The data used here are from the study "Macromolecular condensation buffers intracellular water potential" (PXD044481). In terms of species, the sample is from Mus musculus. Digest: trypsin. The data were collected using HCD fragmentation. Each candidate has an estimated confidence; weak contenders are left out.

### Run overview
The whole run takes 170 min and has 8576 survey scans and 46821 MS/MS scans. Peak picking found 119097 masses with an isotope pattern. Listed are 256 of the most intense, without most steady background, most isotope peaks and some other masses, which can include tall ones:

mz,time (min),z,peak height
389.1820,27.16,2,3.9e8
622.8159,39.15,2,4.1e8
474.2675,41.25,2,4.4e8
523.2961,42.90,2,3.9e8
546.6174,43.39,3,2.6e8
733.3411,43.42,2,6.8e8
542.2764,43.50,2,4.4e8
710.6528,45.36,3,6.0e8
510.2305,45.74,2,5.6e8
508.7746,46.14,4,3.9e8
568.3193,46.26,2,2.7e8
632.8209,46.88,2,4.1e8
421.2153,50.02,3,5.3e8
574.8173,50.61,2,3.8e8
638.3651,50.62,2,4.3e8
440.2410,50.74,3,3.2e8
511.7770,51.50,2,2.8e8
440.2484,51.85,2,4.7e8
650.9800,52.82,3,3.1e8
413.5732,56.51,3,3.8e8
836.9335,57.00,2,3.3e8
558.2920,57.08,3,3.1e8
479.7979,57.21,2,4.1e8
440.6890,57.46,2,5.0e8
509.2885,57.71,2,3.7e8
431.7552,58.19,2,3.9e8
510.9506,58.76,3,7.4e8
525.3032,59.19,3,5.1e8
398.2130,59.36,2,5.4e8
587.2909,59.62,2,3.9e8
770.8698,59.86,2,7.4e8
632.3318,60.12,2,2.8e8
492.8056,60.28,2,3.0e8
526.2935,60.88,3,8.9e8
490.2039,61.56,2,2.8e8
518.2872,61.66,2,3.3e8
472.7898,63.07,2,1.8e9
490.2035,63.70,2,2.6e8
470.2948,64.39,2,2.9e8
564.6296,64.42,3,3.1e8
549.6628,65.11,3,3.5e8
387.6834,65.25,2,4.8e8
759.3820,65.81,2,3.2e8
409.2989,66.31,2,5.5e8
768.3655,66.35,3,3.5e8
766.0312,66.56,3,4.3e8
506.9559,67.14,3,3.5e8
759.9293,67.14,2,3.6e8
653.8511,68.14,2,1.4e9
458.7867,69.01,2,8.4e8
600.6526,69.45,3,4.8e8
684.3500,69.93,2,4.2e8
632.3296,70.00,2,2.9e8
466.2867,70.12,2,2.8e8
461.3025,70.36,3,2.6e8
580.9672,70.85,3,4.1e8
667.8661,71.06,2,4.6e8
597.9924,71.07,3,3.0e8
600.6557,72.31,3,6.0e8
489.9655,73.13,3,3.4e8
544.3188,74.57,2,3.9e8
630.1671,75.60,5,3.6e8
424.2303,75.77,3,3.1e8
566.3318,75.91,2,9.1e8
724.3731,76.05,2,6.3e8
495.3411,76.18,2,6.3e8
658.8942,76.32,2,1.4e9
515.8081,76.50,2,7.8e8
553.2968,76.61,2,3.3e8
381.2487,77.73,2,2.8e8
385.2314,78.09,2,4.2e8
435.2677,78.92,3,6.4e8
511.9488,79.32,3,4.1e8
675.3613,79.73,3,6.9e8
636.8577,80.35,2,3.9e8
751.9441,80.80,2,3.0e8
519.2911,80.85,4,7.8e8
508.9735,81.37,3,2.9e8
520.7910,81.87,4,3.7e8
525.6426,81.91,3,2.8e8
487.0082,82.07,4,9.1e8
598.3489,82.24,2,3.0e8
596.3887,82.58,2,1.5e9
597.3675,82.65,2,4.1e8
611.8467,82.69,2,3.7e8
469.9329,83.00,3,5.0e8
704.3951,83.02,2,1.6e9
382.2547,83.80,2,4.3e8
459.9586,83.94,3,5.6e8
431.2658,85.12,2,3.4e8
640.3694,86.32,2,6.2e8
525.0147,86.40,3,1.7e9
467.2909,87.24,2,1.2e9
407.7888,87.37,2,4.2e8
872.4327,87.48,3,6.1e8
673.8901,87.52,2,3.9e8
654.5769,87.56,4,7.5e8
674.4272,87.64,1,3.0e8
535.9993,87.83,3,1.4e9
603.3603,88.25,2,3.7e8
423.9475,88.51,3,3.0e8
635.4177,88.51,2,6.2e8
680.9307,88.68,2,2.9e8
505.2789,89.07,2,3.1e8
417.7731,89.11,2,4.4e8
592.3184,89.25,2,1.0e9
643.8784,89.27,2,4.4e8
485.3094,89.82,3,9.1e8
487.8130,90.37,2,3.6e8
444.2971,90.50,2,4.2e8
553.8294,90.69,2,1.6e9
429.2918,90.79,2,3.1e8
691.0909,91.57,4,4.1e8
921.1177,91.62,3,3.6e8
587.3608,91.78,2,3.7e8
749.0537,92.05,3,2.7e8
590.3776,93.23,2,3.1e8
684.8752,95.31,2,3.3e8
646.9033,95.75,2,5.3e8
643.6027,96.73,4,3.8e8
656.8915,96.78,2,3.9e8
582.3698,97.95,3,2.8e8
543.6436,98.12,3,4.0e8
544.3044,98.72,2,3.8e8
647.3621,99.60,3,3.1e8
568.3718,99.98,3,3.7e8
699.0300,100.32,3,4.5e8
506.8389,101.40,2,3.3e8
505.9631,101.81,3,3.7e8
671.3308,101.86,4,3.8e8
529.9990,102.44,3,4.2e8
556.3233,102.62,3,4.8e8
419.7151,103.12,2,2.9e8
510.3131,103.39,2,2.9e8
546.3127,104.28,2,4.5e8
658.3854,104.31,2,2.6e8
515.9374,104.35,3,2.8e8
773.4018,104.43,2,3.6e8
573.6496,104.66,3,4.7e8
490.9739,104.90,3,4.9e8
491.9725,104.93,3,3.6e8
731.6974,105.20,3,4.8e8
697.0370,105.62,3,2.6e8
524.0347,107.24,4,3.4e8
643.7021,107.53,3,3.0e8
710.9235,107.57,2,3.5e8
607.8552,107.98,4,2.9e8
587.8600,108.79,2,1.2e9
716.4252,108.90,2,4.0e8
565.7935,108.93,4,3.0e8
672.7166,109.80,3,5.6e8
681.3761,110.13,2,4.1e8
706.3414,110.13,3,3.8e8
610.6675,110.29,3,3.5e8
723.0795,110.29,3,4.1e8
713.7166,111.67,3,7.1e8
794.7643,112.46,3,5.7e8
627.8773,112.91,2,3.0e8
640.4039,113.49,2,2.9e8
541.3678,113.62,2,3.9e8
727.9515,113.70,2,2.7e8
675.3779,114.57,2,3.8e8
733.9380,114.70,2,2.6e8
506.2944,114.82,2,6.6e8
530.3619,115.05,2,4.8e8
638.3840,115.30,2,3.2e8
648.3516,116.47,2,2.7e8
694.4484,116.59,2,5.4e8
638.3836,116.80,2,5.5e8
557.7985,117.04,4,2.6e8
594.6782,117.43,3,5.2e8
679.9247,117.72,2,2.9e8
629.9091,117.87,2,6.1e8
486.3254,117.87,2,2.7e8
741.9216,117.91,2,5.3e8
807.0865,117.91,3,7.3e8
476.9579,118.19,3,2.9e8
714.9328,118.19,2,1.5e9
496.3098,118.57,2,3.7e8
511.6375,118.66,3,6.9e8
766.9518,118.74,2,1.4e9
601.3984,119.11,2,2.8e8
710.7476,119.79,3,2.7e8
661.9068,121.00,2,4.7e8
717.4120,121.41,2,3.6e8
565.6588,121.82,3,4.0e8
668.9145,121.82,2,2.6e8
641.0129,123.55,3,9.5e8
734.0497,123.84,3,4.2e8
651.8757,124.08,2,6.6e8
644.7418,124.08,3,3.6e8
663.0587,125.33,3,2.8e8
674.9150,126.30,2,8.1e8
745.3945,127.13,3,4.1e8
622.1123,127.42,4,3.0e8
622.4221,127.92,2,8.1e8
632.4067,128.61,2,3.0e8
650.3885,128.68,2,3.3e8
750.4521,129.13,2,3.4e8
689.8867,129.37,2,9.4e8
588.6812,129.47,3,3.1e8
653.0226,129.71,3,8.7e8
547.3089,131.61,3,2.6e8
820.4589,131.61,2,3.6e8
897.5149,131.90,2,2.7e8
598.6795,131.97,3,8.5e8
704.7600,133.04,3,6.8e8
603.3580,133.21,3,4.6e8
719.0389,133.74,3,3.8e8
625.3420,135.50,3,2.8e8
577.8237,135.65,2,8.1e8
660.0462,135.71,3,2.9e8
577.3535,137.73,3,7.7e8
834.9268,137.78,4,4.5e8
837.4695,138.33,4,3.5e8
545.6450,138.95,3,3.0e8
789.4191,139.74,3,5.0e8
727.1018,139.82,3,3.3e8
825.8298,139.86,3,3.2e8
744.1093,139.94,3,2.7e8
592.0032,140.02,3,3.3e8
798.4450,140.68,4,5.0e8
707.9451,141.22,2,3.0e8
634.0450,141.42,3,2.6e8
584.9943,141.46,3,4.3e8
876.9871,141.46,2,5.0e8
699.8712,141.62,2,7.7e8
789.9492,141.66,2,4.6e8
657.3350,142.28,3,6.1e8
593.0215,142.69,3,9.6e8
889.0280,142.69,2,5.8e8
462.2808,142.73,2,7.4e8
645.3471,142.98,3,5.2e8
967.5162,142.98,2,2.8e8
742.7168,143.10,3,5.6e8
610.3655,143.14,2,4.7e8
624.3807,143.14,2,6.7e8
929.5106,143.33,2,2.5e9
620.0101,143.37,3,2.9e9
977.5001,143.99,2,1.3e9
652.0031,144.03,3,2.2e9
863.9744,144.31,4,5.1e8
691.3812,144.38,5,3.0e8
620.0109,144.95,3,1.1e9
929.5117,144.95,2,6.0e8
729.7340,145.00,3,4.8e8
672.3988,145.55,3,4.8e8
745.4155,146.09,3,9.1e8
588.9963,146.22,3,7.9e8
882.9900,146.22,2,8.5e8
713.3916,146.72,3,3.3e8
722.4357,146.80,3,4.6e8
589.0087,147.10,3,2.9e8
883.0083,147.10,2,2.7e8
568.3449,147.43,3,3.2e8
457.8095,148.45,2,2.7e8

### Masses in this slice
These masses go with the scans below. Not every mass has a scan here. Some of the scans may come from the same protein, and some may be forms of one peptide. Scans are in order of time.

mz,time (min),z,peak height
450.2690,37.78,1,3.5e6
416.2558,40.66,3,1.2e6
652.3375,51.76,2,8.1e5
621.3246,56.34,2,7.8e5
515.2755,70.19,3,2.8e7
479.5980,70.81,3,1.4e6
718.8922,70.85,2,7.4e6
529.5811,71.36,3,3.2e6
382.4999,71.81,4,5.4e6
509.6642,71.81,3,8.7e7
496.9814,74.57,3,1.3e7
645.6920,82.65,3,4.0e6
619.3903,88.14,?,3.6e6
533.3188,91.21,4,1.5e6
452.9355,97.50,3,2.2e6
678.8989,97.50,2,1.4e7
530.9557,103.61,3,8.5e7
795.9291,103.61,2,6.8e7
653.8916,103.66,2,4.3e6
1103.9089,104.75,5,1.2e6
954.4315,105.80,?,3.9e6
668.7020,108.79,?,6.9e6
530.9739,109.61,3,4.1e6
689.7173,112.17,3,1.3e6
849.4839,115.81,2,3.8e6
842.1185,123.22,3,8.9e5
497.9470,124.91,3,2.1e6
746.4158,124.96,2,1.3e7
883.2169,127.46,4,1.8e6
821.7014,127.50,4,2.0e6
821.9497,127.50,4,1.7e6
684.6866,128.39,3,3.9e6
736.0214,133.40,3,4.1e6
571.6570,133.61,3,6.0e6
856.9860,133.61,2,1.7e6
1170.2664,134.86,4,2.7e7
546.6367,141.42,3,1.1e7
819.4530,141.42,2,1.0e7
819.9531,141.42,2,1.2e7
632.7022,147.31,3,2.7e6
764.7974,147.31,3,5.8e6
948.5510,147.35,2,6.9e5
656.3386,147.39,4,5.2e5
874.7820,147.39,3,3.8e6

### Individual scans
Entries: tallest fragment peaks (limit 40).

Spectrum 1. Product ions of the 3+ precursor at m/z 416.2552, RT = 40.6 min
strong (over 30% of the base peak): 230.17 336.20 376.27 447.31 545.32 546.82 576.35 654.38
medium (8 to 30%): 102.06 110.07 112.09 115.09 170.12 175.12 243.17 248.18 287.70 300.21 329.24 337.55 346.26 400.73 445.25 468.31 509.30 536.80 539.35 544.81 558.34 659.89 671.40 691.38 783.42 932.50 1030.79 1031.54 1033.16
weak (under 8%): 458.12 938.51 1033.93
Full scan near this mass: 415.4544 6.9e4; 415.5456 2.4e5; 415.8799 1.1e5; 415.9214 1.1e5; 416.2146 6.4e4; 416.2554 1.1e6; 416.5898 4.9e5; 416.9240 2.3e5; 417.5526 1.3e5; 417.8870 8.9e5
Marked peaks: 102.06 -> E immonium, 112.09 -> R-NH3 immonium, 230.17 -> intact tag, 243.17 -> b2 2+, 329.24 -> b1, 336.20 -> b4 2+, 376.27 -> y1, 400.73 -> b5 2+, 447.31 -> y2, 468.31 -> b2-NH3, 539.35 -> b3-NH3, 558.34 -> y3-H2O, 576.35 -> y3, 654.38 -> b4-NH3, 671.40 -> b4, 691.38 -> y4, 783.42 -> b5-NH3
Rank 1: (+229.16)-VRADEAK(+229.16)
Match confidence: secure, 99%
Other possibilities: none
From: Laminin subunit beta-1 (Lamb1, P02469)

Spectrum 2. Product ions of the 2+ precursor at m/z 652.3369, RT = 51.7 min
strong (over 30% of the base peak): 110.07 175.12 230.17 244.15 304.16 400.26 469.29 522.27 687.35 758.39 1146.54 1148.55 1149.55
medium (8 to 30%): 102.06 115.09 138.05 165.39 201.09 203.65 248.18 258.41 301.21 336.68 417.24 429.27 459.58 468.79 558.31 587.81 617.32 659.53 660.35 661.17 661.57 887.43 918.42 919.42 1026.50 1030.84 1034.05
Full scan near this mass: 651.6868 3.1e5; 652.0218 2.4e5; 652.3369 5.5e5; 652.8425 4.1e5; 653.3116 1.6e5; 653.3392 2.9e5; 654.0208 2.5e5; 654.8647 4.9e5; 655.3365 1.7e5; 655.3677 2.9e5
Marked peaks: 102.06 -> E immonium, 230.17 -> intact tag, 301.21 -> b1, 417.24 -> y3, 429.27 -> b2, 522.27 -> b7 2+, 558.31 -> b3, 617.32 -> y5, 687.35 -> b4, 758.39 -> b5, 887.43 -> b6, 1026.50 -> b7-NH3
Rank 1: (+229.16)-AQEEAERLE
Match confidence: secure, 99%
Other possibilities: none
From: Ezrin (Ezr, P26040)

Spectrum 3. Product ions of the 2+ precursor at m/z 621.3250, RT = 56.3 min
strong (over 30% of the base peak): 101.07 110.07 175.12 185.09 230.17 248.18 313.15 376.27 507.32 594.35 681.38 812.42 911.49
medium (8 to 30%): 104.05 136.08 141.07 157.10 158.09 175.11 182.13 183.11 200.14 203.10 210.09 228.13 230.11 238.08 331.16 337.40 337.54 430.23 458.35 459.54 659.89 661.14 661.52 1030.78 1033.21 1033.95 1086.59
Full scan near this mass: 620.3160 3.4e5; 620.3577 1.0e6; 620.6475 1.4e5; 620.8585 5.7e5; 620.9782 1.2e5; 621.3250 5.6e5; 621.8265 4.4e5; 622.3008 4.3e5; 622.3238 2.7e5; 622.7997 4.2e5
Marked peaks: 101.07 -> Q immonium, 104.05 -> M immonium, 175.11 -> a2, 185.09 -> b2-H2O, 200.14 -> int. QV-CO, 203.10 -> b2, 228.13 -> int. QV, 230.11 -> int. TQ, 230.17 -> intact tag, 313.15 -> b3-H2O, 331.16 -> b3, 376.27 -> y1, 430.23 -> b4, 507.32 -> y2, 594.35 -> y3, 681.38 -> y4, 812.42 -> y5, 911.49 -> y6
Rank 1: TTQVMSSMK(+229.16)
Match confidence: secure, 99%
Other possibilities: none
From: RUN and FYVE domain-containing protein 1 (Rufy1, Q8BIJ7)

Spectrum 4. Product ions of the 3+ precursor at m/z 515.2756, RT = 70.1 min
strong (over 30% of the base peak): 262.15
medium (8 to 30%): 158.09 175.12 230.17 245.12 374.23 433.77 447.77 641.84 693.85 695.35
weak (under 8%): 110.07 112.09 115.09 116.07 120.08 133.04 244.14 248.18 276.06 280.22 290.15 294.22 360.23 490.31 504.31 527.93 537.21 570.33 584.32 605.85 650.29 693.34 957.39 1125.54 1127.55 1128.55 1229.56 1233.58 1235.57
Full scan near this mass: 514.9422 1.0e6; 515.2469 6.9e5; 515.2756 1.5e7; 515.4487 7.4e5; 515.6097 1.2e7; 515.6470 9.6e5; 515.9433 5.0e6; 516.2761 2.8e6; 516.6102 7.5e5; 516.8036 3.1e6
Marked peaks: 112.09 -> R-NH3 immonium, 120.08 -> F immonium, 133.04 -> C(cam) immonium, 158.09 -> y1-NH3, 175.12 -> y1, 230.17 -> intact tag, 244.14 -> y2-H2O, 245.12 -> y2-NH3, 262.15 -> y2, 276.06 -> int. C(+57.02)D, 294.22 -> b1 2+, 374.23 -> b2 2+, 447.77 -> b3 2+, 504.31 -> b4 2+, 537.21 -> y4, 584.32 -> b5 2+, 641.84 -> b6 2+, 650.29 -> y5, 957.39 -> y7
Rank 1: (+229.16)-K(+229.16)C(+57.02)FIC(+57.02)DSR
Match confidence: uncertain, 50%
Other possibilities: (+229.16)-K(+229.16)C(+57.02)FLC(+57.02)DSR (uncertain, 50%)
The sequence fits with Ile and with Leu.
From: Laminin subunit beta-1 (Lamb1, P02469) (or a close relative)

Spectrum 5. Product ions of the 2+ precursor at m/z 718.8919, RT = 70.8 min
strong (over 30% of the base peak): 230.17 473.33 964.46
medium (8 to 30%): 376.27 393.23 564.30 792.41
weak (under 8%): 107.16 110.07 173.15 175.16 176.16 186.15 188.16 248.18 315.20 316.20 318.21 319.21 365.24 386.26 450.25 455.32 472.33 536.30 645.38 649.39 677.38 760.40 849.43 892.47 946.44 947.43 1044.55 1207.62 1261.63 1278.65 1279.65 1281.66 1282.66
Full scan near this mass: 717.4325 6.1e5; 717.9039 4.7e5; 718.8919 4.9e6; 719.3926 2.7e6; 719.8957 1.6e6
Marked peaks: 230.17 -> intact tag, 365.24 -> a1, 376.27 -> y1, 393.23 -> b1, 450.25 -> b2, 455.32 -> y2-H2O, 473.33 -> y2, 536.30 -> a3, 564.30 -> b3, 645.38 -> y4, 649.39 -> a4, 677.38 -> b4, 760.40 -> y5, 792.41 -> b5, 849.43 -> b6, 946.44 -> b7-H2O, 947.43 -> b7-NH3, 964.46 -> b7, 1044.55 -> y8
Rank 1: (+229.16)-YGNLDGDPK(+229.16)
Match confidence: secure, 99%
Other possibilities: none
From: Phosphatidylinositol-3-phosphate phosphatase MTMR7 (Mtmr7, Q9Z2C9)

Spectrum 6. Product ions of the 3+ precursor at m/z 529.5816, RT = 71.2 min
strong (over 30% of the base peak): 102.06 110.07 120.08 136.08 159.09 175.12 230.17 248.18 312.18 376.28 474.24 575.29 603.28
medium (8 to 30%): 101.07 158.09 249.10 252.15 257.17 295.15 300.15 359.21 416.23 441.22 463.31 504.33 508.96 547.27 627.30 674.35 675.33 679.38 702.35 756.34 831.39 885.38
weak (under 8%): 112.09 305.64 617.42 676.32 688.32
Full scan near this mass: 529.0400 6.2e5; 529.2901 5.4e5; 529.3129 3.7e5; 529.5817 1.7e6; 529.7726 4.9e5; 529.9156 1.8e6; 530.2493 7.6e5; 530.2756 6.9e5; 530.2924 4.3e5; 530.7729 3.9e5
Marked peaks: 102.06 -> E immonium, 110.07 -> H immonium, 112.09 -> R-NH3 immonium, 158.09 -> y1-NH3, 159.09 -> W immonium, 175.12 -> y1, 230.17 -> intact tag, 295.15 -> y2-NH3, 305.64 -> y4-NH3 2+, 312.18 -> y2, 359.21 -> b1, 441.22 -> y3, 474.24 -> b2, 575.29 -> a3, 603.28 -> b3, 627.30 -> y4, 674.35 -> a4, 702.35 -> b4, 756.34 -> y5, 831.39 -> b5, 885.38 -> y6
Rank 1: (+229.16)-EDEVEEWQ(+0.98)HR
Match confidence: secure, 99%
Other possibilities: none
From: Ezrin (Ezr, P26040)

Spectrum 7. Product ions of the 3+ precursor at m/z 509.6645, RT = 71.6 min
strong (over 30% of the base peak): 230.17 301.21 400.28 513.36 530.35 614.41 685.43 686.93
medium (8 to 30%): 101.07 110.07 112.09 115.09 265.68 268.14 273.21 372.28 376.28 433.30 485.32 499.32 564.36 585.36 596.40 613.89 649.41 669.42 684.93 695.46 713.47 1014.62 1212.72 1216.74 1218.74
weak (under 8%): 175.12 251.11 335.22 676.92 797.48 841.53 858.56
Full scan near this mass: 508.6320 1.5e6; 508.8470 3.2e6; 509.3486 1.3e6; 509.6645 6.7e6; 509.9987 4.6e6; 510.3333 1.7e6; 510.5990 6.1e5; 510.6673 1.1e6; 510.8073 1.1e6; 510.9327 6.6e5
Marked peaks: 101.07 -> Q immonium, 112.09 -> R-NH3 immonium, 230.17 -> intact tag, 265.68 -> y3 2+, 273.21 -> a1, 301.21 -> b1, 335.22 -> y4-NH3 2+, 372.28 -> a2, 376.28 -> y1, 400.28 -> b2, 433.30 -> y2, 499.32 -> b7 2+, 513.36 -> b3, 530.35 -> y3, 564.36 -> y8 2+, 596.40 -> b4-H2O, 613.89 -> y9 2+, 614.41 -> b4, 669.42 -> y4-NH3, 695.46 -> b5-H2O, 713.47 -> b5, 797.48 -> y5-NH3, 841.53 -> b6, 1014.62 -> y7
Rank 1: (+229.16)-AVITVQRPGK(+229.16)
Match confidence: secure, 99%
Other possibilities: none
From: Laminin subunit beta-1 (Lamb1, P02469)

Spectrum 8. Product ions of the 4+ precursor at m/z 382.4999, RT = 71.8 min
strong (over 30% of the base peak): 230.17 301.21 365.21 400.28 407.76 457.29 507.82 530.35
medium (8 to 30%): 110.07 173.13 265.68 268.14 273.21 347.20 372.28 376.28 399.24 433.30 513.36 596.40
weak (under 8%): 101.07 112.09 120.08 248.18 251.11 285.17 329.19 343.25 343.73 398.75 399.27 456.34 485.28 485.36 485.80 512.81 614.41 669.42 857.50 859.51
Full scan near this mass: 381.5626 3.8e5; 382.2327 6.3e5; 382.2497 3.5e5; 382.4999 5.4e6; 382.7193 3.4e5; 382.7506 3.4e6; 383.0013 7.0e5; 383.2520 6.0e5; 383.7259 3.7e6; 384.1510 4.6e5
Same neutral mass as scan 7, at another charge and at about the same time. The peaks in common include that scan's b1, b2, b3, b4, y1, y2, y3 and y3 2+.
Marked peaks: 101.07 -> Q immonium, 112.09 -> R-NH3 immonium, 230.17 -> intact tag, 265.68 -> y3 2+, 273.21 -> a1, 285.17 -> int. QR, 301.21 -> b1, 343.73 -> y4 2+, 372.28 -> a2, 376.28 -> y1, 399.24 -> y5-NH3 2+, 400.28 -> b2, 407.76 -> y5 2+, 433.30 -> y2, 457.29 -> y6 2+, 485.28 -> int. TVQR, 485.36 -> a3, 507.82 -> y7 2+, 513.36 -> b3, 530.35 -> y3, 596.40 -> b4-H2O, 614.41 -> b4, 669.42 -> y4-NH3
Rank 1: (+229.16)-AVITVQRPGK(+229.16)
Match confidence: secure, 99%
Other possibilities: none
From: Laminin subunit beta-1 (Lamb1, P02469)

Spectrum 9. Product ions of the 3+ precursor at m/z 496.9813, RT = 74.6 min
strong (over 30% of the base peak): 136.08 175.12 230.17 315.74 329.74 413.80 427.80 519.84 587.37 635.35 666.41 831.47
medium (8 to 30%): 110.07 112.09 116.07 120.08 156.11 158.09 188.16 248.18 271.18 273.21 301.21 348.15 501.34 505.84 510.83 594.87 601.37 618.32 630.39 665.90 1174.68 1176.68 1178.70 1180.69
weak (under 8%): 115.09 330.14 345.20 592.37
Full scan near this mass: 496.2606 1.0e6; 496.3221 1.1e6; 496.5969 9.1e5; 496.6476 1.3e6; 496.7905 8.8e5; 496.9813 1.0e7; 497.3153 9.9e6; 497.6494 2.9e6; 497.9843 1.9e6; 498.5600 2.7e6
Marked peaks: 112.09 -> R-NH3 immonium, 136.08 -> Y immonium, 158.09 -> y1-NH3, 175.12 -> y1, 230.17 -> intact tag, 271.18 -> y2-NH3, 273.21 -> a1, 301.21 -> b1, 329.74 -> b2 2+, 330.14 -> int. PSY-H2O, 348.15 -> int. PSY, 427.80 -> b4 2+, 510.83 -> b6-H2O 2+, 519.84 -> b6 2+, 592.37 -> b7-H2O 2+, 594.87 -> y8 2+, 601.37 -> b7 2+, 618.32 -> y5-NH3, 635.35 -> y5, 831.47 -> y7
Rank 1: (+229.16)-AK(+229.16)PVPSYIR
Match confidence: secure, 99%
Other possibilities: none
From: Arsenite methyltransferase (As3mt, Q91WU5)

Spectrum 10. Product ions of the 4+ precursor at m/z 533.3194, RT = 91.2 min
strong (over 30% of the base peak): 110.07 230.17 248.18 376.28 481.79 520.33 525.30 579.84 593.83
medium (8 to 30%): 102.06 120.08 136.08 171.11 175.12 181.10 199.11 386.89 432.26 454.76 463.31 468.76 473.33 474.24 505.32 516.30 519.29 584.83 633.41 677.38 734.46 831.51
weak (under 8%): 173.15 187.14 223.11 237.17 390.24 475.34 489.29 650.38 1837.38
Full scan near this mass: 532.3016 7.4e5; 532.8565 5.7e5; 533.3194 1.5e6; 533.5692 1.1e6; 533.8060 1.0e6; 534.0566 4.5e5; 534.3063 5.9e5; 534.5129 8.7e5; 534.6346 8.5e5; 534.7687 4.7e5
Marked peaks: 110.07 -> H immonium, 136.08 -> Y immonium, 171.11 -> int. LG, 181.10 -> int. PT-H2O, 199.11 -> int. PT, 230.17 -> intact tag, 376.28 -> y1, 463.31 -> y2, 481.79 -> b4 2+, 516.30 -> b5-H2O 2+, 520.33 -> y3, 525.30 -> b5 2+, 584.83 -> b6-H2O 2+, 593.83 -> b6 2+, 633.41 -> y4, 650.38 -> b7 2+, 734.46 -> y5, 831.51 -> y6
Rank 1: (+229.16)-K(+229.16)YPDSHLPTLGSK(+229.16)
Match confidence: secure, 99%
Other possibilities: none
From: Sickle tail protein (Skt, A2AQ25)

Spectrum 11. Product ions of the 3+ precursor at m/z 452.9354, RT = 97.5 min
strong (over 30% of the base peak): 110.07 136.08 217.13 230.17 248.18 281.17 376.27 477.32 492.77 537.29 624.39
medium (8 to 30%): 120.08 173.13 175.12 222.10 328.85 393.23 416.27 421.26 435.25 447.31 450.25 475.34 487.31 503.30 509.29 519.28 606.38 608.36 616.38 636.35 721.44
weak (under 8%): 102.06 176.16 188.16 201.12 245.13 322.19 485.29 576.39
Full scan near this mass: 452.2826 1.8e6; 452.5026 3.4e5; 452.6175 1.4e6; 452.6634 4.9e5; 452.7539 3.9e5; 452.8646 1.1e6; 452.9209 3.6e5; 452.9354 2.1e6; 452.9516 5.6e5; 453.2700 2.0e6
Marked peaks: 120.08 -> F immonium, 136.08 -> Y immonium, 217.13 -> int. PF-CO, 230.17 -> intact tag, 245.13 -> int. PF, 376.27 -> y1, 393.23 -> b1, 450.25 -> b2, 477.32 -> y2, 509.29 -> a3, 519.28 -> b3-H2O, 537.29 -> b3, 606.38 -> y3-H2O, 608.36 -> a4, 624.39 -> y3, 636.35 -> b4, 721.44 -> y4
Rank 1: (+229.16)-YGSVPFTK(+229.16)
Match confidence: secure, 99%
Other possibilities: none
From: Exocyst complex component 7 (Exoc7, O35250)

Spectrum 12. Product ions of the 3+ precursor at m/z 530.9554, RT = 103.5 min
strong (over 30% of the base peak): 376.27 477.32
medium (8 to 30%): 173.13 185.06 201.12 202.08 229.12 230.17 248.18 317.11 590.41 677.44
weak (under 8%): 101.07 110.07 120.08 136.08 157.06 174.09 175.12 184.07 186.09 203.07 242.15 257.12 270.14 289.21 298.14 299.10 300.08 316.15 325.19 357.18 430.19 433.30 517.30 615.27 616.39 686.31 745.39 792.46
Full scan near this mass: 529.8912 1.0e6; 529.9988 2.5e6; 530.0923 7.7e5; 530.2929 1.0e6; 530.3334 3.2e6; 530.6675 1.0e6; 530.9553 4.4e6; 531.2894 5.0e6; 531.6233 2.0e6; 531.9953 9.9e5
Marked peaks: 101.07 -> Q immonium, 173.13 -> int. SI-CO, 174.09 -> a2, 184.07 -> b2-H2O, 185.06 -> b2-NH3, 186.09 -> int. QG, 201.12 -> int. SI, 202.08 -> b2, 203.07 -> int. SD, 229.12 -> int. DI, 230.17 -> intact tag, 242.15 -> int. IQ, 257.12 -> int. QGA, 298.14 -> int. SDI-H2O, 299.10 -> b3-H2O, 300.08 -> b3-NH3, 316.15 -> int. SDI, 317.11 -> b3, 357.18 -> int. DIQ, 376.27 -> y1, 430.19 -> b4, 477.32 -> y2, 590.41 -> y3, 615.27 -> b6, 677.44 -> y4, 686.31 -> b7, 792.46 -> y5
Rank 1: NSDIQGALDSITK(+229.16)
Match confidence: secure, 99%
Other possibilities: none
From: Laminin subunit beta-1 (Lamb1, P02469)

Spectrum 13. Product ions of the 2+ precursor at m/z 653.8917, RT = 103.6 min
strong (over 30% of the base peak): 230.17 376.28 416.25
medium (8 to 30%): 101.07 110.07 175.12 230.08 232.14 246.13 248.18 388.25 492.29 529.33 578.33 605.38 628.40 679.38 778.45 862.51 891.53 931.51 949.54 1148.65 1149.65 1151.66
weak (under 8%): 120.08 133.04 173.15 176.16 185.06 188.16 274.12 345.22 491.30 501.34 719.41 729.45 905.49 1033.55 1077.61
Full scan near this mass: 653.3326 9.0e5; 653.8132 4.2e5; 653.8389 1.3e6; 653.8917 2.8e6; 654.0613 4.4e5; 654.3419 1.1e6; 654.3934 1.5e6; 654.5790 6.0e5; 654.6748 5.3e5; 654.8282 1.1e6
Marked peaks: 230.17 -> intact tag, 376.28 -> y1, 388.25 -> a1, 416.25 -> b1, 491.30 -> y2, 501.34 -> a2, 529.33 -> b2, 578.33 -> y3, 628.40 -> b3, 679.38 -> y4, 729.45 -> b4, 778.45 -> y5, 891.53 -> y6, 931.51 -> b6
Rank 1: (+229.16)-WIVTSDK(+229.16)
Match confidence: secure, 99%
Other possibilities: none
From: Complex I intermediate-associated protein 30, mitochondrial (Ndufaf1, Q9CWX2)

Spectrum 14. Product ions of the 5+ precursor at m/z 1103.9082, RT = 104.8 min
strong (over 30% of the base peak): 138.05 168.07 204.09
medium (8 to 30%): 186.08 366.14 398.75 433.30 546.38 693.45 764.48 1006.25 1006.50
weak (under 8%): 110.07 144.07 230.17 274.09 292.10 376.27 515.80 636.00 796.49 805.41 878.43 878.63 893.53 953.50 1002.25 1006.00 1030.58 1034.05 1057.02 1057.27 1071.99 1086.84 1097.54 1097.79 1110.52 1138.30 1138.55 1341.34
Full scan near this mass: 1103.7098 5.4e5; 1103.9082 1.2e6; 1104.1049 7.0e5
Marked peaks: -
Rank 1: unassigned

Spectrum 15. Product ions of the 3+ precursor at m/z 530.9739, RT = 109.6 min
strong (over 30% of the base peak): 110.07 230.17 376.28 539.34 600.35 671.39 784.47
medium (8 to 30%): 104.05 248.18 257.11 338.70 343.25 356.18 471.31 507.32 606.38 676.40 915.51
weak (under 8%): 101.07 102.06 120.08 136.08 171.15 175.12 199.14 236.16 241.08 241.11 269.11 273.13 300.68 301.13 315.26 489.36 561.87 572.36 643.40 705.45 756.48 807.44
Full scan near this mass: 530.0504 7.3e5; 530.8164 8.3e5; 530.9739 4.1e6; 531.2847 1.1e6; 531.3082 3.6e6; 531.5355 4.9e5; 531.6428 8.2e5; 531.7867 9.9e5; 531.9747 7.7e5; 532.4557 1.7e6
Marked peaks: 101.07 -> Q immonium, 102.06 -> E immonium, 104.05 -> M immonium, 110.07 -> H immonium, 136.08 -> Y immonium, 230.17 -> intact tag, 241.11 -> int. MH-CO, 269.11 -> int. MH, 273.13 -> int. HY-CO, 301.13 -> int. HY, 315.26 -> a1, 338.70 -> y3 2+, 343.25 -> b1, 376.28 -> y1, 471.31 -> b2, 539.34 -> y2, 572.36 -> a3, 600.35 -> b3, 643.40 -> a4, 671.39 -> b4, 676.40 -> y3, 756.48 -> a5, 784.47 -> b5, 807.44 -> y4, 915.51 -> b6
Rank 1: (+229.16)-LQEALMHYK(+229.16)
Match confidence: secure, 99%
Other possibilities: none
From: UDP-N-acetylglucosamine--peptide N-acetylglucosaminyltransferase 110 kDa subunit (Ogt, Q8CGY8)

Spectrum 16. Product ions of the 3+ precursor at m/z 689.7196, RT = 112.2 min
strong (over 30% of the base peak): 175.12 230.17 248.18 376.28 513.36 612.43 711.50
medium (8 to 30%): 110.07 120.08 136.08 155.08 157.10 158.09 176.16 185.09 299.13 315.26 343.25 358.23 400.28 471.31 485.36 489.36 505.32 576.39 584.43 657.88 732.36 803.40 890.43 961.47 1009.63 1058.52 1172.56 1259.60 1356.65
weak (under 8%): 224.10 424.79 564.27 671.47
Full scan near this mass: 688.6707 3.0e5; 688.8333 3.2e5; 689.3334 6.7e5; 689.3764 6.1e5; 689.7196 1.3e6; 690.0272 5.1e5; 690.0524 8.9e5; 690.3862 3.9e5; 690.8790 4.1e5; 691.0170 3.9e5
Marked peaks: 155.08 -> int. GP, 157.10 -> int. PS-CO, 158.09 -> y1-NH3, 175.12 -> y1, 185.09 -> int. PS, 230.17 -> intact tag, 299.13 -> int. PSGG, 315.26 -> a1, 343.25 -> b1, 400.28 -> b2, 485.36 -> a3, 513.36 -> b3, 584.43 -> a4, 612.43 -> b4, 711.50 -> b5, 732.36 -> y6, 803.40 -> y7, 890.43 -> y8, 961.47 -> y9, 1009.63 -> b9, 1058.52 -> y10, 1172.56 -> y12, 1259.60 -> y13, 1356.65 -> y14
Rank 1: (+229.16)-LGLVVPSGGPASANQSIDR
Match confidence: secure, 99%
Other possibilities: none
From: Zinc finger and BTB domain containing 21 (Zbtb21, E9Q444)

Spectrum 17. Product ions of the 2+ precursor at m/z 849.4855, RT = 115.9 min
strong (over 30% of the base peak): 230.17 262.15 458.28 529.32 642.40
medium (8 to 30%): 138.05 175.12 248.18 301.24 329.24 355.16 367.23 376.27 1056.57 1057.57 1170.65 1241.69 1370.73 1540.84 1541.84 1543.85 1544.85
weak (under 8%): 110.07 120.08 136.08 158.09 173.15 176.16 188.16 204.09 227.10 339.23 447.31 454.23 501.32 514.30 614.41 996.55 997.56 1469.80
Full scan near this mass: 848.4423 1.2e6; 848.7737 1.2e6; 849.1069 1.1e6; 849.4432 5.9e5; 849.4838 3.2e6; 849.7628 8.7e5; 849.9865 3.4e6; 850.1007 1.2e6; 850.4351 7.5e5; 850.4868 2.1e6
Marked peaks: 158.09 -> y1-NH3, 175.12 -> y1, 230.17 -> intact tag, 262.15 -> y2, 301.24 -> a1, 329.24 -> b1, 355.16 -> int. PEQ, 454.23 -> int. PEQV, 458.28 -> b2, 501.32 -> a3, 529.32 -> b3, 614.41 -> a4, 642.40 -> b4, 996.55 -> b7, 997.56 -> b7 isotope, 1056.57 -> y9
Rank 1: (+229.16)-VEALPEQVVLESR
Match confidence: secure, 99%
Other possibilities: none
From: Nucleus accumbens-associated protein 1 (Nacc1, Q7TSZ8)

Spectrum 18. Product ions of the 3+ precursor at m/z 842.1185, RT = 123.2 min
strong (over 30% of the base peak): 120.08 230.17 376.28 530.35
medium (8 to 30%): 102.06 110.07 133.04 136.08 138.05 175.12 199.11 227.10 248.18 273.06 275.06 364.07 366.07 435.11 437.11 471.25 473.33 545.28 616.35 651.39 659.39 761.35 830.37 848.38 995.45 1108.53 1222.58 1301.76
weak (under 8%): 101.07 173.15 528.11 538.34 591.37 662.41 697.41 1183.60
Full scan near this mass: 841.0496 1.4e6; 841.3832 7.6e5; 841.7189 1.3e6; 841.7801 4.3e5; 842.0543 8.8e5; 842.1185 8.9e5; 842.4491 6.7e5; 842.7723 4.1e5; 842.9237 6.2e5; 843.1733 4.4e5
Marked peaks: 102.06 -> E immonium, 120.08 -> F immonium, 230.17 -> intact tag, 376.28 -> y1, 538.34 -> y7 2+, 545.28 -> b3, 651.39 -> y9 2+, 761.35 -> b5, 830.37 -> b6-H2O, 848.38 -> b6, 995.45 -> b7, 1108.53 -> b8, 1222.58 -> b9, 1301.76 -> y9
Rank 1: (+229.16)-GEESESFLNPELLETSRK(+229.16) selected as M+1
Match confidence: probable, 90%
Other possibilities: none
From: E3 ubiquitin-protein ligase RBBP6 (Rbbp6, P97868)

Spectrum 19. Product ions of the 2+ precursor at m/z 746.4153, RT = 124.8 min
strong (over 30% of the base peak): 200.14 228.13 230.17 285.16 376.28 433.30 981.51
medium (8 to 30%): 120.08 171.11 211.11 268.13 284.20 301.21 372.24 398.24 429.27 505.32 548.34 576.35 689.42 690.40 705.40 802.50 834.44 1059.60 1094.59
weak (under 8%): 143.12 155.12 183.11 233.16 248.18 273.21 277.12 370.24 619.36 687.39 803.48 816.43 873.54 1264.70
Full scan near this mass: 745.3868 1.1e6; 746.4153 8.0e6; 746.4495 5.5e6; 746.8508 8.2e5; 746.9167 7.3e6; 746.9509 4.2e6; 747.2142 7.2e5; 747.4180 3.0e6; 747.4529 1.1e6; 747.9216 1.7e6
Marked peaks: 120.08 -> F immonium, 143.12 -> int. IG-CO, 171.11 -> int. IG, 200.14 -> a2, 211.11 -> b2-NH3, 228.13 -> b2, 230.17 -> intact tag, 268.13 -> b3-NH3, 277.12 -> int. FE, 284.20 -> int. IGI, 285.16 -> b3, 370.24 -> a4, 376.28 -> y1, 398.24 -> b4, 505.32 -> y2, 576.35 -> y3, 687.39 -> y4-H2O, 705.40 -> y4, 816.43 -> y5-H2O, 834.44 -> y5, 981.51 -> y6, 1094.59 -> y7, 1264.70 -> y9
Rank 1: NIGILFEEAEK(+229.16)
Match confidence: secure, 99%
Other possibilities: none
From: Laminin subunit beta-1 (Lamb1, P02469)

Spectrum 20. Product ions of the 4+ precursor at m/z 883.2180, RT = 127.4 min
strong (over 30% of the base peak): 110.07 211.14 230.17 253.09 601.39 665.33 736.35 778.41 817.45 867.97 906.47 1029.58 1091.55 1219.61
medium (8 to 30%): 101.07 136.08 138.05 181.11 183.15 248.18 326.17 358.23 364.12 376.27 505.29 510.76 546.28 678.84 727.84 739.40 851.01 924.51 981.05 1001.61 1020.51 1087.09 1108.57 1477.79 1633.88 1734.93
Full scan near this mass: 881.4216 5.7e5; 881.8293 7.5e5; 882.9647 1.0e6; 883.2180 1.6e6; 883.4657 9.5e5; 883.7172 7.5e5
Marked peaks: -
Rank 1: no reliable match

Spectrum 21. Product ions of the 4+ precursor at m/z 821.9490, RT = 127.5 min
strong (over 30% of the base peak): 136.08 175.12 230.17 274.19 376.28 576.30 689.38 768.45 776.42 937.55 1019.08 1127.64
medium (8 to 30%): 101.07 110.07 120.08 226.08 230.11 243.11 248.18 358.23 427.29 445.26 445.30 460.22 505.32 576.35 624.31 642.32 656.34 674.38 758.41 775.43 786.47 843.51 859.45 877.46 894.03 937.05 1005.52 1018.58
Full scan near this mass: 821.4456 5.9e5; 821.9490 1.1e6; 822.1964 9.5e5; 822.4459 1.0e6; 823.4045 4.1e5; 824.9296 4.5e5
Marked peaks: 101.07 -> Q immonium, 136.08 -> Y immonium, 175.12 -> y1, 230.11 -> int. TQ, 230.17 -> intact tag, 243.11 -> int. QN, 274.19 -> y2, 358.23 -> b1, 427.29 -> int. SK(+229.16)-H2O, 445.26 -> b2, 445.30 -> int. SK(+229.16), 576.30 -> b3, 674.38 -> y6, 689.38 -> b4, 758.41 -> b5-H2O, 775.43 -> y7, 776.42 -> b5, 786.47 -> y13 2+, 859.45 -> b6-H2O, 877.46 -> b6, 937.05 -> y16 2+, 937.55 -> y16 2+ isotope, 1005.52 -> b7, 1018.58 -> y17 2+, 1019.08 -> y17 2+ isotope, 1127.64 -> y11
Rank 1: (+229.16)-QSMLSTQNQYSTLSK(+229.16)PAALTGTLEVR selected as M+2
Match confidence: secure, 98%
Other possibilities: none
From: Serine/threonine-protein kinase N2 (Pkn2, Q8BWW9)

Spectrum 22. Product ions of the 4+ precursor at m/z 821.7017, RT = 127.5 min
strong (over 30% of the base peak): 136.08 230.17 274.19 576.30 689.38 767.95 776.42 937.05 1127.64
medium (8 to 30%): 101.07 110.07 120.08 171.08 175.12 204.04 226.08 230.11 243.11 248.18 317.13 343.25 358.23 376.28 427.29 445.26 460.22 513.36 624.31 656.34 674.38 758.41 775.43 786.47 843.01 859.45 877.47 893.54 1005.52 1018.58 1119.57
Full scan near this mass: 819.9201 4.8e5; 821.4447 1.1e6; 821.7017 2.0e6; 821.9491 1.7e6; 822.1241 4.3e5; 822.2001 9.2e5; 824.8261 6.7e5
Marked peaks: 101.07 -> Q immonium, 136.08 -> Y immonium, 175.12 -> y1, 230.11 -> int. TQ, 230.17 -> intact tag, 243.11 -> int. QN, 274.19 -> y2, 358.23 -> b1, 445.26 -> b2, 576.30 -> b3, 674.38 -> y6, 689.38 -> b4, 758.41 -> b5-H2O, 775.43 -> y7, 776.42 -> b5, 786.47 -> y13 2+, 843.01 -> y14 2+, 859.45 -> b6-H2O, 877.47 -> b6, 893.54 -> y15 2+, 937.05 -> y16 2+, 1005.52 -> b7, 1018.58 -> y17 2+, 1119.57 -> b8, 1127.64 -> y11
Rank 1: (+229.16)-QSMLSTQNQYSTLSK(+229.16)PAALTGTLEVR selected as M+1
Match confidence: secure, 99%
Other possibilities: none
From: Serine/threonine-protein kinase N2 (Pkn2, Q8BWW9)

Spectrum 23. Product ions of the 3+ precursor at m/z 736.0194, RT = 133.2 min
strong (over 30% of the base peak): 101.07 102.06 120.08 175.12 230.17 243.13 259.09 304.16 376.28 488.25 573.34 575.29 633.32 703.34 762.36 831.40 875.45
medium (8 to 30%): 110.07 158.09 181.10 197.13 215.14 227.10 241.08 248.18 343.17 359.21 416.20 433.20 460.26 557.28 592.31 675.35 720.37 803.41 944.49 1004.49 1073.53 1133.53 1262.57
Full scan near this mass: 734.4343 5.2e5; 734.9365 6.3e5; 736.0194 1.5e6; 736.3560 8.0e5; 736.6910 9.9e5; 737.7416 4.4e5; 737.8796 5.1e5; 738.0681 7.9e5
Marked peaks: 101.07 -> Q immonium, 102.06 -> E immonium, 158.09 -> y1-NH3, 175.12 -> y1, 215.14 -> int. LE-CO, 230.17 -> intact tag, 241.08 -> int. EE-H2O, 243.13 -> int. LE, 259.09 -> int. EE, 304.16 -> y2, 359.21 -> b1, 433.20 -> y3, 460.26 -> a2, 488.25 -> b2, 557.28 -> b3-H2O, 575.29 -> b3, 633.32 -> y5, 675.35 -> a4, 703.34 -> b4, 762.36 -> y6, 803.41 -> a5, 831.40 -> b5, 875.45 -> y7, 944.49 -> b6, 1004.49 -> y8, 1073.53 -> b7, 1133.53 -> y9, 1262.57 -> y10
Rank 1: (+229.16)-EESQQLEEELESLEER
Match confidence: secure, 99%
Other possibilities: none
From: Phosphatidylinositol-3-phosphate phosphatase MTMR7 (Mtmr7, Q9Z2C9)

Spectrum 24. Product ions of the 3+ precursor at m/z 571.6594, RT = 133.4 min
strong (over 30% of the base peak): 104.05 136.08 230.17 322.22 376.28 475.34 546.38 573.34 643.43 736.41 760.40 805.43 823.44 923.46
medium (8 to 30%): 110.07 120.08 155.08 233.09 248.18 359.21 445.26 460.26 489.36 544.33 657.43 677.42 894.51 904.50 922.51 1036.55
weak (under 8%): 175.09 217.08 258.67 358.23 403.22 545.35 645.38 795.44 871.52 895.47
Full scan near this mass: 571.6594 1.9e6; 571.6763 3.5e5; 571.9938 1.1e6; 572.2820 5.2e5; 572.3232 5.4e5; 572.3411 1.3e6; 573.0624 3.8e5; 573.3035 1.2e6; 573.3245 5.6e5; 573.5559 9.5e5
Marked peaks: 104.05 -> M immonium, 136.08 -> Y immonium, 217.08 -> int. TD, 230.17 -> intact tag, 358.23 -> b1, 376.28 -> y1, 445.26 -> b2, 475.34 -> y2, 544.33 -> b3, 546.38 -> y3, 645.38 -> b4, 677.42 -> y4, 760.40 -> b5, 895.47 -> a6, 923.46 -> b6, 1036.55 -> b7
Rank 1: (+229.16)-QSVTDYLMAVK(+229.16)
Match confidence: secure, 99%
Other possibilities: none
From: Phosphatidylinositol-3-phosphate phosphatase MTMR7 (Mtmr7, Q9Z2C9)
Another precursor seems to contribute: (+229.16)-ETLYSVM(+15.99)PGLK(+229.16) (3+, m/z 571.33): 460.26 -> b2, 489.36 -> y2, 573.34 -> b3, 643.43 -> y4, 736.41 -> b4, 823.44 -> b5, 922.51 -> b6

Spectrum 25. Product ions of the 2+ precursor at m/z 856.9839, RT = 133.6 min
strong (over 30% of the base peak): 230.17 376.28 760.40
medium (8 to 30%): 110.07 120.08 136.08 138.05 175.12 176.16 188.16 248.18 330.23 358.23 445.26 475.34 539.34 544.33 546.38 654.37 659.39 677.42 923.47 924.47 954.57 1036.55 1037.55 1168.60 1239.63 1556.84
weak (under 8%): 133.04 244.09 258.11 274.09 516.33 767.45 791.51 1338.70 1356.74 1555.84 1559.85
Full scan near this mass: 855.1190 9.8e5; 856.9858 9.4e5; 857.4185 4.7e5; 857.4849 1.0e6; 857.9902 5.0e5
The same neutral mass as scan 24, in a different charge state and at about the same time. Shared peaks include that scan's b3, b5, b6, b7, y1, y2, y3 and y4.
Marked peaks: 136.08 -> Y immonium, 230.17 -> intact tag, 330.23 -> a1, 358.23 -> b1, 376.28 -> y1, 445.26 -> b2, 475.34 -> y2, 516.33 -> a3, 544.33 -> b3, 546.38 -> y3, 677.42 -> y4, 760.40 -> b5, 923.47 -> b6, 924.47 -> b6 isotope, 1036.55 -> b7
Rank 1: (+229.16)-QSVTDYLMAVK(+229.16)
Match confidence: secure, 99%
Other possibilities: none
From: Phosphatidylinositol-3-phosphate phosphatase MTMR7 (Mtmr7, Q9Z2C9)

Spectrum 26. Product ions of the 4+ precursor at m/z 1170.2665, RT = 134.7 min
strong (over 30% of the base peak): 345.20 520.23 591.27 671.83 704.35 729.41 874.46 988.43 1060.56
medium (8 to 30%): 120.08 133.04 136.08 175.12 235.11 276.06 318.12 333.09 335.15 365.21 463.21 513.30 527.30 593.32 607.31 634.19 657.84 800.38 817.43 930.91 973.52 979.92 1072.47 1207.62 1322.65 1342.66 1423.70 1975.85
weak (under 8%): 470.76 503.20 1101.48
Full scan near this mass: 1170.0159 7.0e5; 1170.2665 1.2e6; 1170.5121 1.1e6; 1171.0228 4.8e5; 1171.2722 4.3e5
Marked peaks: 120.08 -> F immonium, 133.04 -> C(cam) immonium, 136.08 -> Y immonium, 175.12 -> y1, 235.11 -> int. FS, 276.06 -> int. C(+57.02)D, 318.12 -> y2-NH3, 333.09 -> int. C(+57.02)DG, 335.15 -> y2, 345.20 -> b1, 365.21 -> b4 2+, 463.21 -> y3, 470.76 -> b6 2+, 503.20 -> y4-NH3, 520.23 -> y4, 527.30 -> b7 2+, 591.27 -> y5, 607.31 -> b8 2+, 634.19 -> int. PC(+57.02)TC(+57.02)D, 671.83 -> b9 2+, 704.35 -> y6, 729.41 -> b4, 800.38 -> b11 2+, 817.43 -> y7, 874.46 -> y8, 930.91 -> b13 2+, 973.52 -> y9, 979.92 -> b14-NH3 2+, 988.43 -> b14 2+, 1060.56 -> y10, 1072.47 -> b16 2+, 1207.62 -> y11, 1322.65 -> y12, 1342.66 -> b9, 1423.70 -> y13, 1975.85 -> b14
Rank 1: (+229.16)-DIRDPNLC(+57.02)EPC(+57.02)TC(+57.02)DPAGSENGGIC(+57.02)DGYTDFSVGLIAGQC(+57.02)R selected as M+2
Match confidence: probable, 85%
Other possibilities: (+229.16)-DIRDPNLC(+57.02)EPC(+57.02)TC(+57.02)DPAGSEN(+0.98)GGIC(+57.02)DGYTDFSVGLIAGQC(+57.02)R selected as M+1 (outside chance, 15%)
Either deamidation, or the instrument picked a heavier isotope.
From: Laminin subunit beta-1 (Lamb1, P02469)

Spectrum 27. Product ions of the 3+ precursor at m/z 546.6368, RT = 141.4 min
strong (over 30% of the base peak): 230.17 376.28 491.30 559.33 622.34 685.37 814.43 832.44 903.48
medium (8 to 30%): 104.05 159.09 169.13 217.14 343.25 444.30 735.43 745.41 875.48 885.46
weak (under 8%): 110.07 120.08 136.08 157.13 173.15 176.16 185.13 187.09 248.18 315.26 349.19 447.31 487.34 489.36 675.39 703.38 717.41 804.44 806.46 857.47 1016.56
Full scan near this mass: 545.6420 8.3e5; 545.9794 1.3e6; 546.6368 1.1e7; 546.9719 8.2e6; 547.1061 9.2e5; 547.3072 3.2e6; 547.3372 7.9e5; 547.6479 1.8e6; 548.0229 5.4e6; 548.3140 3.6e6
Marked peaks: 104.05 -> M immonium, 157.13 -> int. AL-CO, 159.09 -> W immonium, 185.13 -> int. AL, 230.17 -> intact tag, 315.26 -> a1, 343.25 -> b1, 376.28 -> y1, 444.30 -> b2, 491.30 -> y2, 559.33 -> b3, 622.34 -> y3, 717.41 -> y4-H2O, 735.43 -> y4, 745.41 -> b4, 804.44 -> a5, 806.46 -> y5, 814.43 -> b5-H2O, 832.44 -> b5, 875.48 -> y6-H2O, 885.46 -> b6-H2O, 903.48 -> b6, 1016.56 -> b7
Rank 1: (+229.16)-LTDWSALMDK(+229.16)
Match confidence: secure, 99%
Other possibilities: none
From: Serine/threonine-protein kinase N2 (Pkn2, Q8BWW9)

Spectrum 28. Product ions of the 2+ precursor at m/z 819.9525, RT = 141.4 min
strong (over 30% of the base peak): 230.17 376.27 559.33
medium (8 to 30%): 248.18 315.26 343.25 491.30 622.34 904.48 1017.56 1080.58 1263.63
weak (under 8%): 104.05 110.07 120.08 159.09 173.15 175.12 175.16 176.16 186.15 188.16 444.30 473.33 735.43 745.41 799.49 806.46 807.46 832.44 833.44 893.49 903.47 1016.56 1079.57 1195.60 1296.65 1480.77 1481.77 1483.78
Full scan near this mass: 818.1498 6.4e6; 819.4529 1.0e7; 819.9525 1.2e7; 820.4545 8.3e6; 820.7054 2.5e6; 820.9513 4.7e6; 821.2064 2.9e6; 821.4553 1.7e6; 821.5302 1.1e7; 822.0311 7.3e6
Marked peaks: 104.05 -> M immonium, 159.09 -> W immonium, 230.17 -> intact tag, 315.26 -> a1, 343.25 -> b1, 376.27 -> y1, 444.30 -> b2, 491.30 -> y2, 559.33 -> b3, 622.34 -> y3, 735.43 -> y4, 745.41 -> b4, 806.46 -> y5, 807.46 -> y5 isotope, 832.44 -> b5, 833.44 -> b5 isotope, 893.49 -> y6, 903.47 -> b6, 904.48 -> b6 isotope, 1016.56 -> b7, 1017.56 -> b7 isotope, 1079.57 -> y7, 1080.58 -> y7 isotope
Rank 1: (+229.16)-LTDWSALMDK(+229.16) selected as M+1
Match confidence: secure, 99%
Other possibilities: none
From: Serine/threonine-protein kinase N2 (Pkn2, Q8BWW9)

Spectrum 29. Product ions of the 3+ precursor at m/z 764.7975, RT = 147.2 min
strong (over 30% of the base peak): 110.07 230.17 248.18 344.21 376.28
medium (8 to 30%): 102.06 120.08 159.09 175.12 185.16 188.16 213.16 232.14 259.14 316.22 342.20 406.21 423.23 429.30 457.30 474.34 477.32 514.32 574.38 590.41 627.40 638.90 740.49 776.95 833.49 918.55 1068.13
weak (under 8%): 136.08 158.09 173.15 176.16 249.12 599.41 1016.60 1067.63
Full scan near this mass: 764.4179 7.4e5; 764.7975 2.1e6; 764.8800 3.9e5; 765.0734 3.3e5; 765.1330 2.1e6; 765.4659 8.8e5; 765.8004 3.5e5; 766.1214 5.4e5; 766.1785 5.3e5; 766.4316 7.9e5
Marked peaks: 102.06 -> E immonium, 120.08 -> F immonium, 230.17 -> intact tag, 316.22 -> a1, 344.21 -> b1, 376.28 -> y1, 429.30 -> a2, 457.30 -> b2, 474.34 -> y4 2+, 477.32 -> y2, 514.32 -> b3, 574.38 -> y6 2+, 590.41 -> y3, 599.41 -> a4, 627.40 -> b4, 638.90 -> y7 2+, 740.49 -> b5, 776.95 -> y9 2+, 833.49 -> y10 2+, 918.55 -> y12 2+, 1016.60 -> b7
Rank 1: (+229.16)-NIGILFEEAEK(+229.16)LTK(+229.16)
Match confidence: secure, 99%
Other possibilities: none
From: Laminin subunit beta-1 (Lamb1, P02469)

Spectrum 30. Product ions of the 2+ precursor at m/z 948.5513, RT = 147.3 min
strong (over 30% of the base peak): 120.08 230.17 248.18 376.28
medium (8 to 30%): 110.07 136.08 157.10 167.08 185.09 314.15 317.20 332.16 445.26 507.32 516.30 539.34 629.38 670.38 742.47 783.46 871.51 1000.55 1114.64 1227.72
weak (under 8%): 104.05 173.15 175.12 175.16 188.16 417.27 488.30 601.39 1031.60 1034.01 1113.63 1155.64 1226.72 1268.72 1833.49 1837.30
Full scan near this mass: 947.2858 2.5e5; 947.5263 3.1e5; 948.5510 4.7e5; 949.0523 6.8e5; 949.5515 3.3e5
Marked peaks: 104.05 -> M immonium, 136.08 -> Y immonium, 230.17 -> intact tag, 317.20 -> b1, 376.28 -> y1, 417.27 -> a2, 445.26 -> b2, 488.30 -> a3, 516.30 -> b3, 539.34 -> y2, 601.39 -> a4, 629.38 -> b4, 670.38 -> y3, 742.47 -> b5, 783.46 -> y4, 871.51 -> b6, 1000.55 -> b7, 1113.63 -> b8, 1226.72 -> b9
Rank 1: (+229.16)-SQALIEELLMYK(+229.16)
Match confidence: secure, 99%
Other possibilities: none
From: Regulation of nuclear pre-mRNA domain-containing protein 2 (Rprd2, Q6NXI6)

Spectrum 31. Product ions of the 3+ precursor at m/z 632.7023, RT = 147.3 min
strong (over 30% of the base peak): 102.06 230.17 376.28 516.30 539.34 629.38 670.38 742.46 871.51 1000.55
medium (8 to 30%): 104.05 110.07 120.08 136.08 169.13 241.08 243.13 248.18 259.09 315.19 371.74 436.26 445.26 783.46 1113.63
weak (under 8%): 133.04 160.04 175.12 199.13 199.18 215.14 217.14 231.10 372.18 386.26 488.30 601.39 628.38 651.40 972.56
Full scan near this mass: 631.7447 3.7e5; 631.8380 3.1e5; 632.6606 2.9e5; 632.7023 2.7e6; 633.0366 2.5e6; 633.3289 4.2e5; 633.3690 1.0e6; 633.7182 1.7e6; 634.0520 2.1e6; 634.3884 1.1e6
The same neutral mass as scan 30, in a different charge state and at about the same time. Recurring here: that scan's b5, b6, b7, b8, y1, y2, y3 and y4.
Marked peaks: 102.06 -> E immonium, 104.05 -> M immonium, 136.08 -> Y immonium, 215.14 -> int. IE-CO, 230.17 -> intact tag, 231.10 -> int. EE-CO, 241.08 -> int. EE-H2O, 243.13 -> int. IE, 259.09 -> int. EE, 372.18 -> int. IEE, 376.28 -> y1, 445.26 -> b2, 488.30 -> a3, 516.30 -> b3, 539.34 -> y2, 601.39 -> a4, 629.38 -> b4, 670.38 -> y3, 742.46 -> b5, 783.46 -> y4, 871.51 -> b6, 972.56 -> a7, 1000.55 -> b7, 1113.63 -> b8
Rank 1: (+229.16)-SQALIEELLMYK(+229.16)
Match confidence: secure, 99%
Other possibilities: none
From: Regulation of nuclear pre-mRNA domain-containing protein 2 (Rprd2, Q6NXI6)

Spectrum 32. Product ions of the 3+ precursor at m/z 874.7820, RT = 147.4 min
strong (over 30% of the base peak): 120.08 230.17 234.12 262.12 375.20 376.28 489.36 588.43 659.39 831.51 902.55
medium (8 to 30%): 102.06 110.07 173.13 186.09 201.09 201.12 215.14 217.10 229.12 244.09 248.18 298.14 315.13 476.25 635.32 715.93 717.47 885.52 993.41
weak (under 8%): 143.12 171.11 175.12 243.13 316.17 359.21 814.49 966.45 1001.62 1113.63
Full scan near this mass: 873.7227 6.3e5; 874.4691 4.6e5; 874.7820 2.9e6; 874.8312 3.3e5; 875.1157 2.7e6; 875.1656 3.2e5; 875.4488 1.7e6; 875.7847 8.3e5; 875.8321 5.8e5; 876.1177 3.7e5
Marked peaks: 102.06 -> E immonium, 120.08 -> F immonium, 143.12 -> int. AV-CO, 171.11 -> int. AV, 173.13 -> int. SI-CO, 186.09 -> int. AN, 201.09 -> int. EA, 201.12 -> int. SI, 215.14 -> int. LT, 229.12 -> int. DL, 230.17 -> intact tag, 234.12 -> a2, 243.13 -> int. IE, 244.09 -> int. NE, 262.12 -> b2, 315.13 -> int. ANE, 375.20 -> b3, 376.28 -> y1, 476.25 -> b4, 489.36 -> y2, 588.43 -> y3, 717.47 -> y4, 814.49 -> y5-NH3, 831.51 -> y5, 885.52 -> y6-NH3, 902.55 -> y6, 993.41 -> b9, 1001.62 -> y7
Rank 1: NFLTEDSADLDSIEAVANEVLK(+229.16)
Match confidence: secure, 99%
Other possibilities: none
From: Laminin subunit beta-1 (Lamb1, P02469)

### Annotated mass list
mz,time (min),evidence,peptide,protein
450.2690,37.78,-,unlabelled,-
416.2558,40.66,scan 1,(+229.16)-VRADEAK(+229.16),Lamb1
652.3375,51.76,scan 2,(+229.16)-AQEEAERLE,Ezr
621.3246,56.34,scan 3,TTQVMSSMK(+229.16),Rufy1
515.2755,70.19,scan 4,(+229.16)-K(+229.16)C(+57.02)FIC(+57.02)DSR (I or L uncertain),Lamb1 (or a close relative)
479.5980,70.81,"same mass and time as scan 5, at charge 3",(+229.16)-YGNLDGDPK(+229.16),Mtmr7
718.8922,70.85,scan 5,(+229.16)-YGNLDGDPK(+229.16),Mtmr7
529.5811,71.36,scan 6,(+229.16)-EDEVEEWQ(+0.98)HR,Ezr
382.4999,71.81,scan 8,(+229.16)-AVITVQRPGK(+229.16),Lamb1
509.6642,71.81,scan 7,(+229.16)-AVITVQRPGK(+229.16),Lamb1
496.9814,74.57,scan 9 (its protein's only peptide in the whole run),(+229.16)-AK(+229.16)PVPSYIR,As3mt (rests on one peptide)
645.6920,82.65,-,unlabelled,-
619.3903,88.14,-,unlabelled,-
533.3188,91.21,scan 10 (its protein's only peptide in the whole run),(+229.16)-K(+229.16)YPDSHLPTLGSK(+229.16),Skt (rests on one peptide)
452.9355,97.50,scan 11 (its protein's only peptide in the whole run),(+229.16)-YGSVPFTK(+229.16),Exoc7 (rests on one peptide)
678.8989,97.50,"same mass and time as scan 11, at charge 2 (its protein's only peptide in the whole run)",(+229.16)-YGSVPFTK(+229.16),Exoc7 (rests on one peptide)
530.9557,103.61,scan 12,NSDIQGALDSITK(+229.16),Lamb1
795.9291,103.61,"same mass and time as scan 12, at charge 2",NSDIQGALDSITK(+229.16),Lamb1
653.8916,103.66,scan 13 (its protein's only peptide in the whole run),(+229.16)-WIVTSDK(+229.16),Ndufaf1 (rests on one peptide)
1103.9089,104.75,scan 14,unlabelled,-
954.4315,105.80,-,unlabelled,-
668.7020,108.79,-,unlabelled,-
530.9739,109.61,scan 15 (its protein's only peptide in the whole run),(+229.16)-LQEALMHYK(+229.16),Ogt (rests on one peptide)
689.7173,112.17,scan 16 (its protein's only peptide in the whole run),(+229.16)-LGLVVPSGGPASANQSIDR,Zbtb21 (rests on one peptide)
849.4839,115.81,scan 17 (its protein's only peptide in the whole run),(+229.16)-VEALPEQVVLESR,Nacc1 (rests on one peptide)
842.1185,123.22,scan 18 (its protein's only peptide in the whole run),(+229.16)-GEESESFLNPELLETSRK(+229.16) selected as M+1,Rbbp6 (rests on one peptide)
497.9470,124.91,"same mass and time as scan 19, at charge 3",NIGILFEEAEK(+229.16),Lamb1
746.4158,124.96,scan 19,NIGILFEEAEK(+229.16),Lamb1
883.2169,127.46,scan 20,unlabelled,-
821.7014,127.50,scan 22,(+229.16)-QSMLSTQNQYSTLSK(+229.16)PAALTGTLEVR selected as M+1,Pkn2
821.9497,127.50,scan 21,(+229.16)-QSMLSTQNQYSTLSK(+229.16)PAALTGTLEVR selected as M+2,Pkn2
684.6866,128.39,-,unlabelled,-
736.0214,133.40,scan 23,(+229.16)-EESQQLEEELESLEER,Mtmr7
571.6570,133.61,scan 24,(+229.16)-QSVTDYLMAVK(+229.16),Mtmr7
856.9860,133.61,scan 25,(+229.16)-QSVTDYLMAVK(+229.16),Mtmr7
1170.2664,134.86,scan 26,(+229.16)-DIRDPNLC(+57.02)EPC(+57.02)TC(+57.02)DPAGSENGGIC(+57.02)DGYTDFSVGLIAGQC(+57.02)R selected as M+2,Lamb1
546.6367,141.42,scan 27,(+229.16)-LTDWSALMDK(+229.16),Pkn2
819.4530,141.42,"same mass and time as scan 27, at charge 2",(+229.16)-LTDWSALMDK(+229.16),Pkn2
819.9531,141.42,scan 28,(+229.16)-LTDWSALMDK(+229.16) selected as M+1,Pkn2
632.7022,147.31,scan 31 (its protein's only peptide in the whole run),(+229.16)-SQALIEELLMYK(+229.16),Rprd2 (rests on one peptide)
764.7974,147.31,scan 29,(+229.16)-NIGILFEEAEK(+229.16)LTK(+229.16),Lamb1
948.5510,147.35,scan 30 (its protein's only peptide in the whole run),(+229.16)-SQALIEELLMYK(+229.16),Rprd2 (rests on one peptide)
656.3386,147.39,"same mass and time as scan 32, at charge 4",NFLTEDSADLDSIEAVANEVLK(+229.16),Lamb1
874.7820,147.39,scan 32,NFLTEDSADLDSIEAVANEVLK(+229.16),Lamb1

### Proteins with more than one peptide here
- Scans 1, 4, 7, 8, 12, 19, 26, 29 and 32: 8 peptides of Laminin subunit beta-1 (Lamb1, P02469). These scans cover residues 75-82, 388-427, 627-636, 1245-1258, 1311-1323, 1470-1476 and 1509-1530 of its 1786 residues. 1 of the peptides could also come from a close relative.
- Scans 2 and 6: 2 peptides of Ezrin (Ezr, P26040). These scans cover residues 382-390 and 439-448 of its 586 residues.
- Scans 5, 23, 24 and 25: 3 peptides of Phosphatidylinositol-3-phosphate phosphatase MTMR7 (Mtmr7, Q9Z2C9). These scans cover residues 385-393 and 515-541 of its 660 residues.
- Scans 21, 22, 27 and 28: 2 peptides of Serine/threonine-protein kinase N2 (Pkn2, Q8BWW9). These scans cover residues 308-333 and 917-926 of its 983 residues.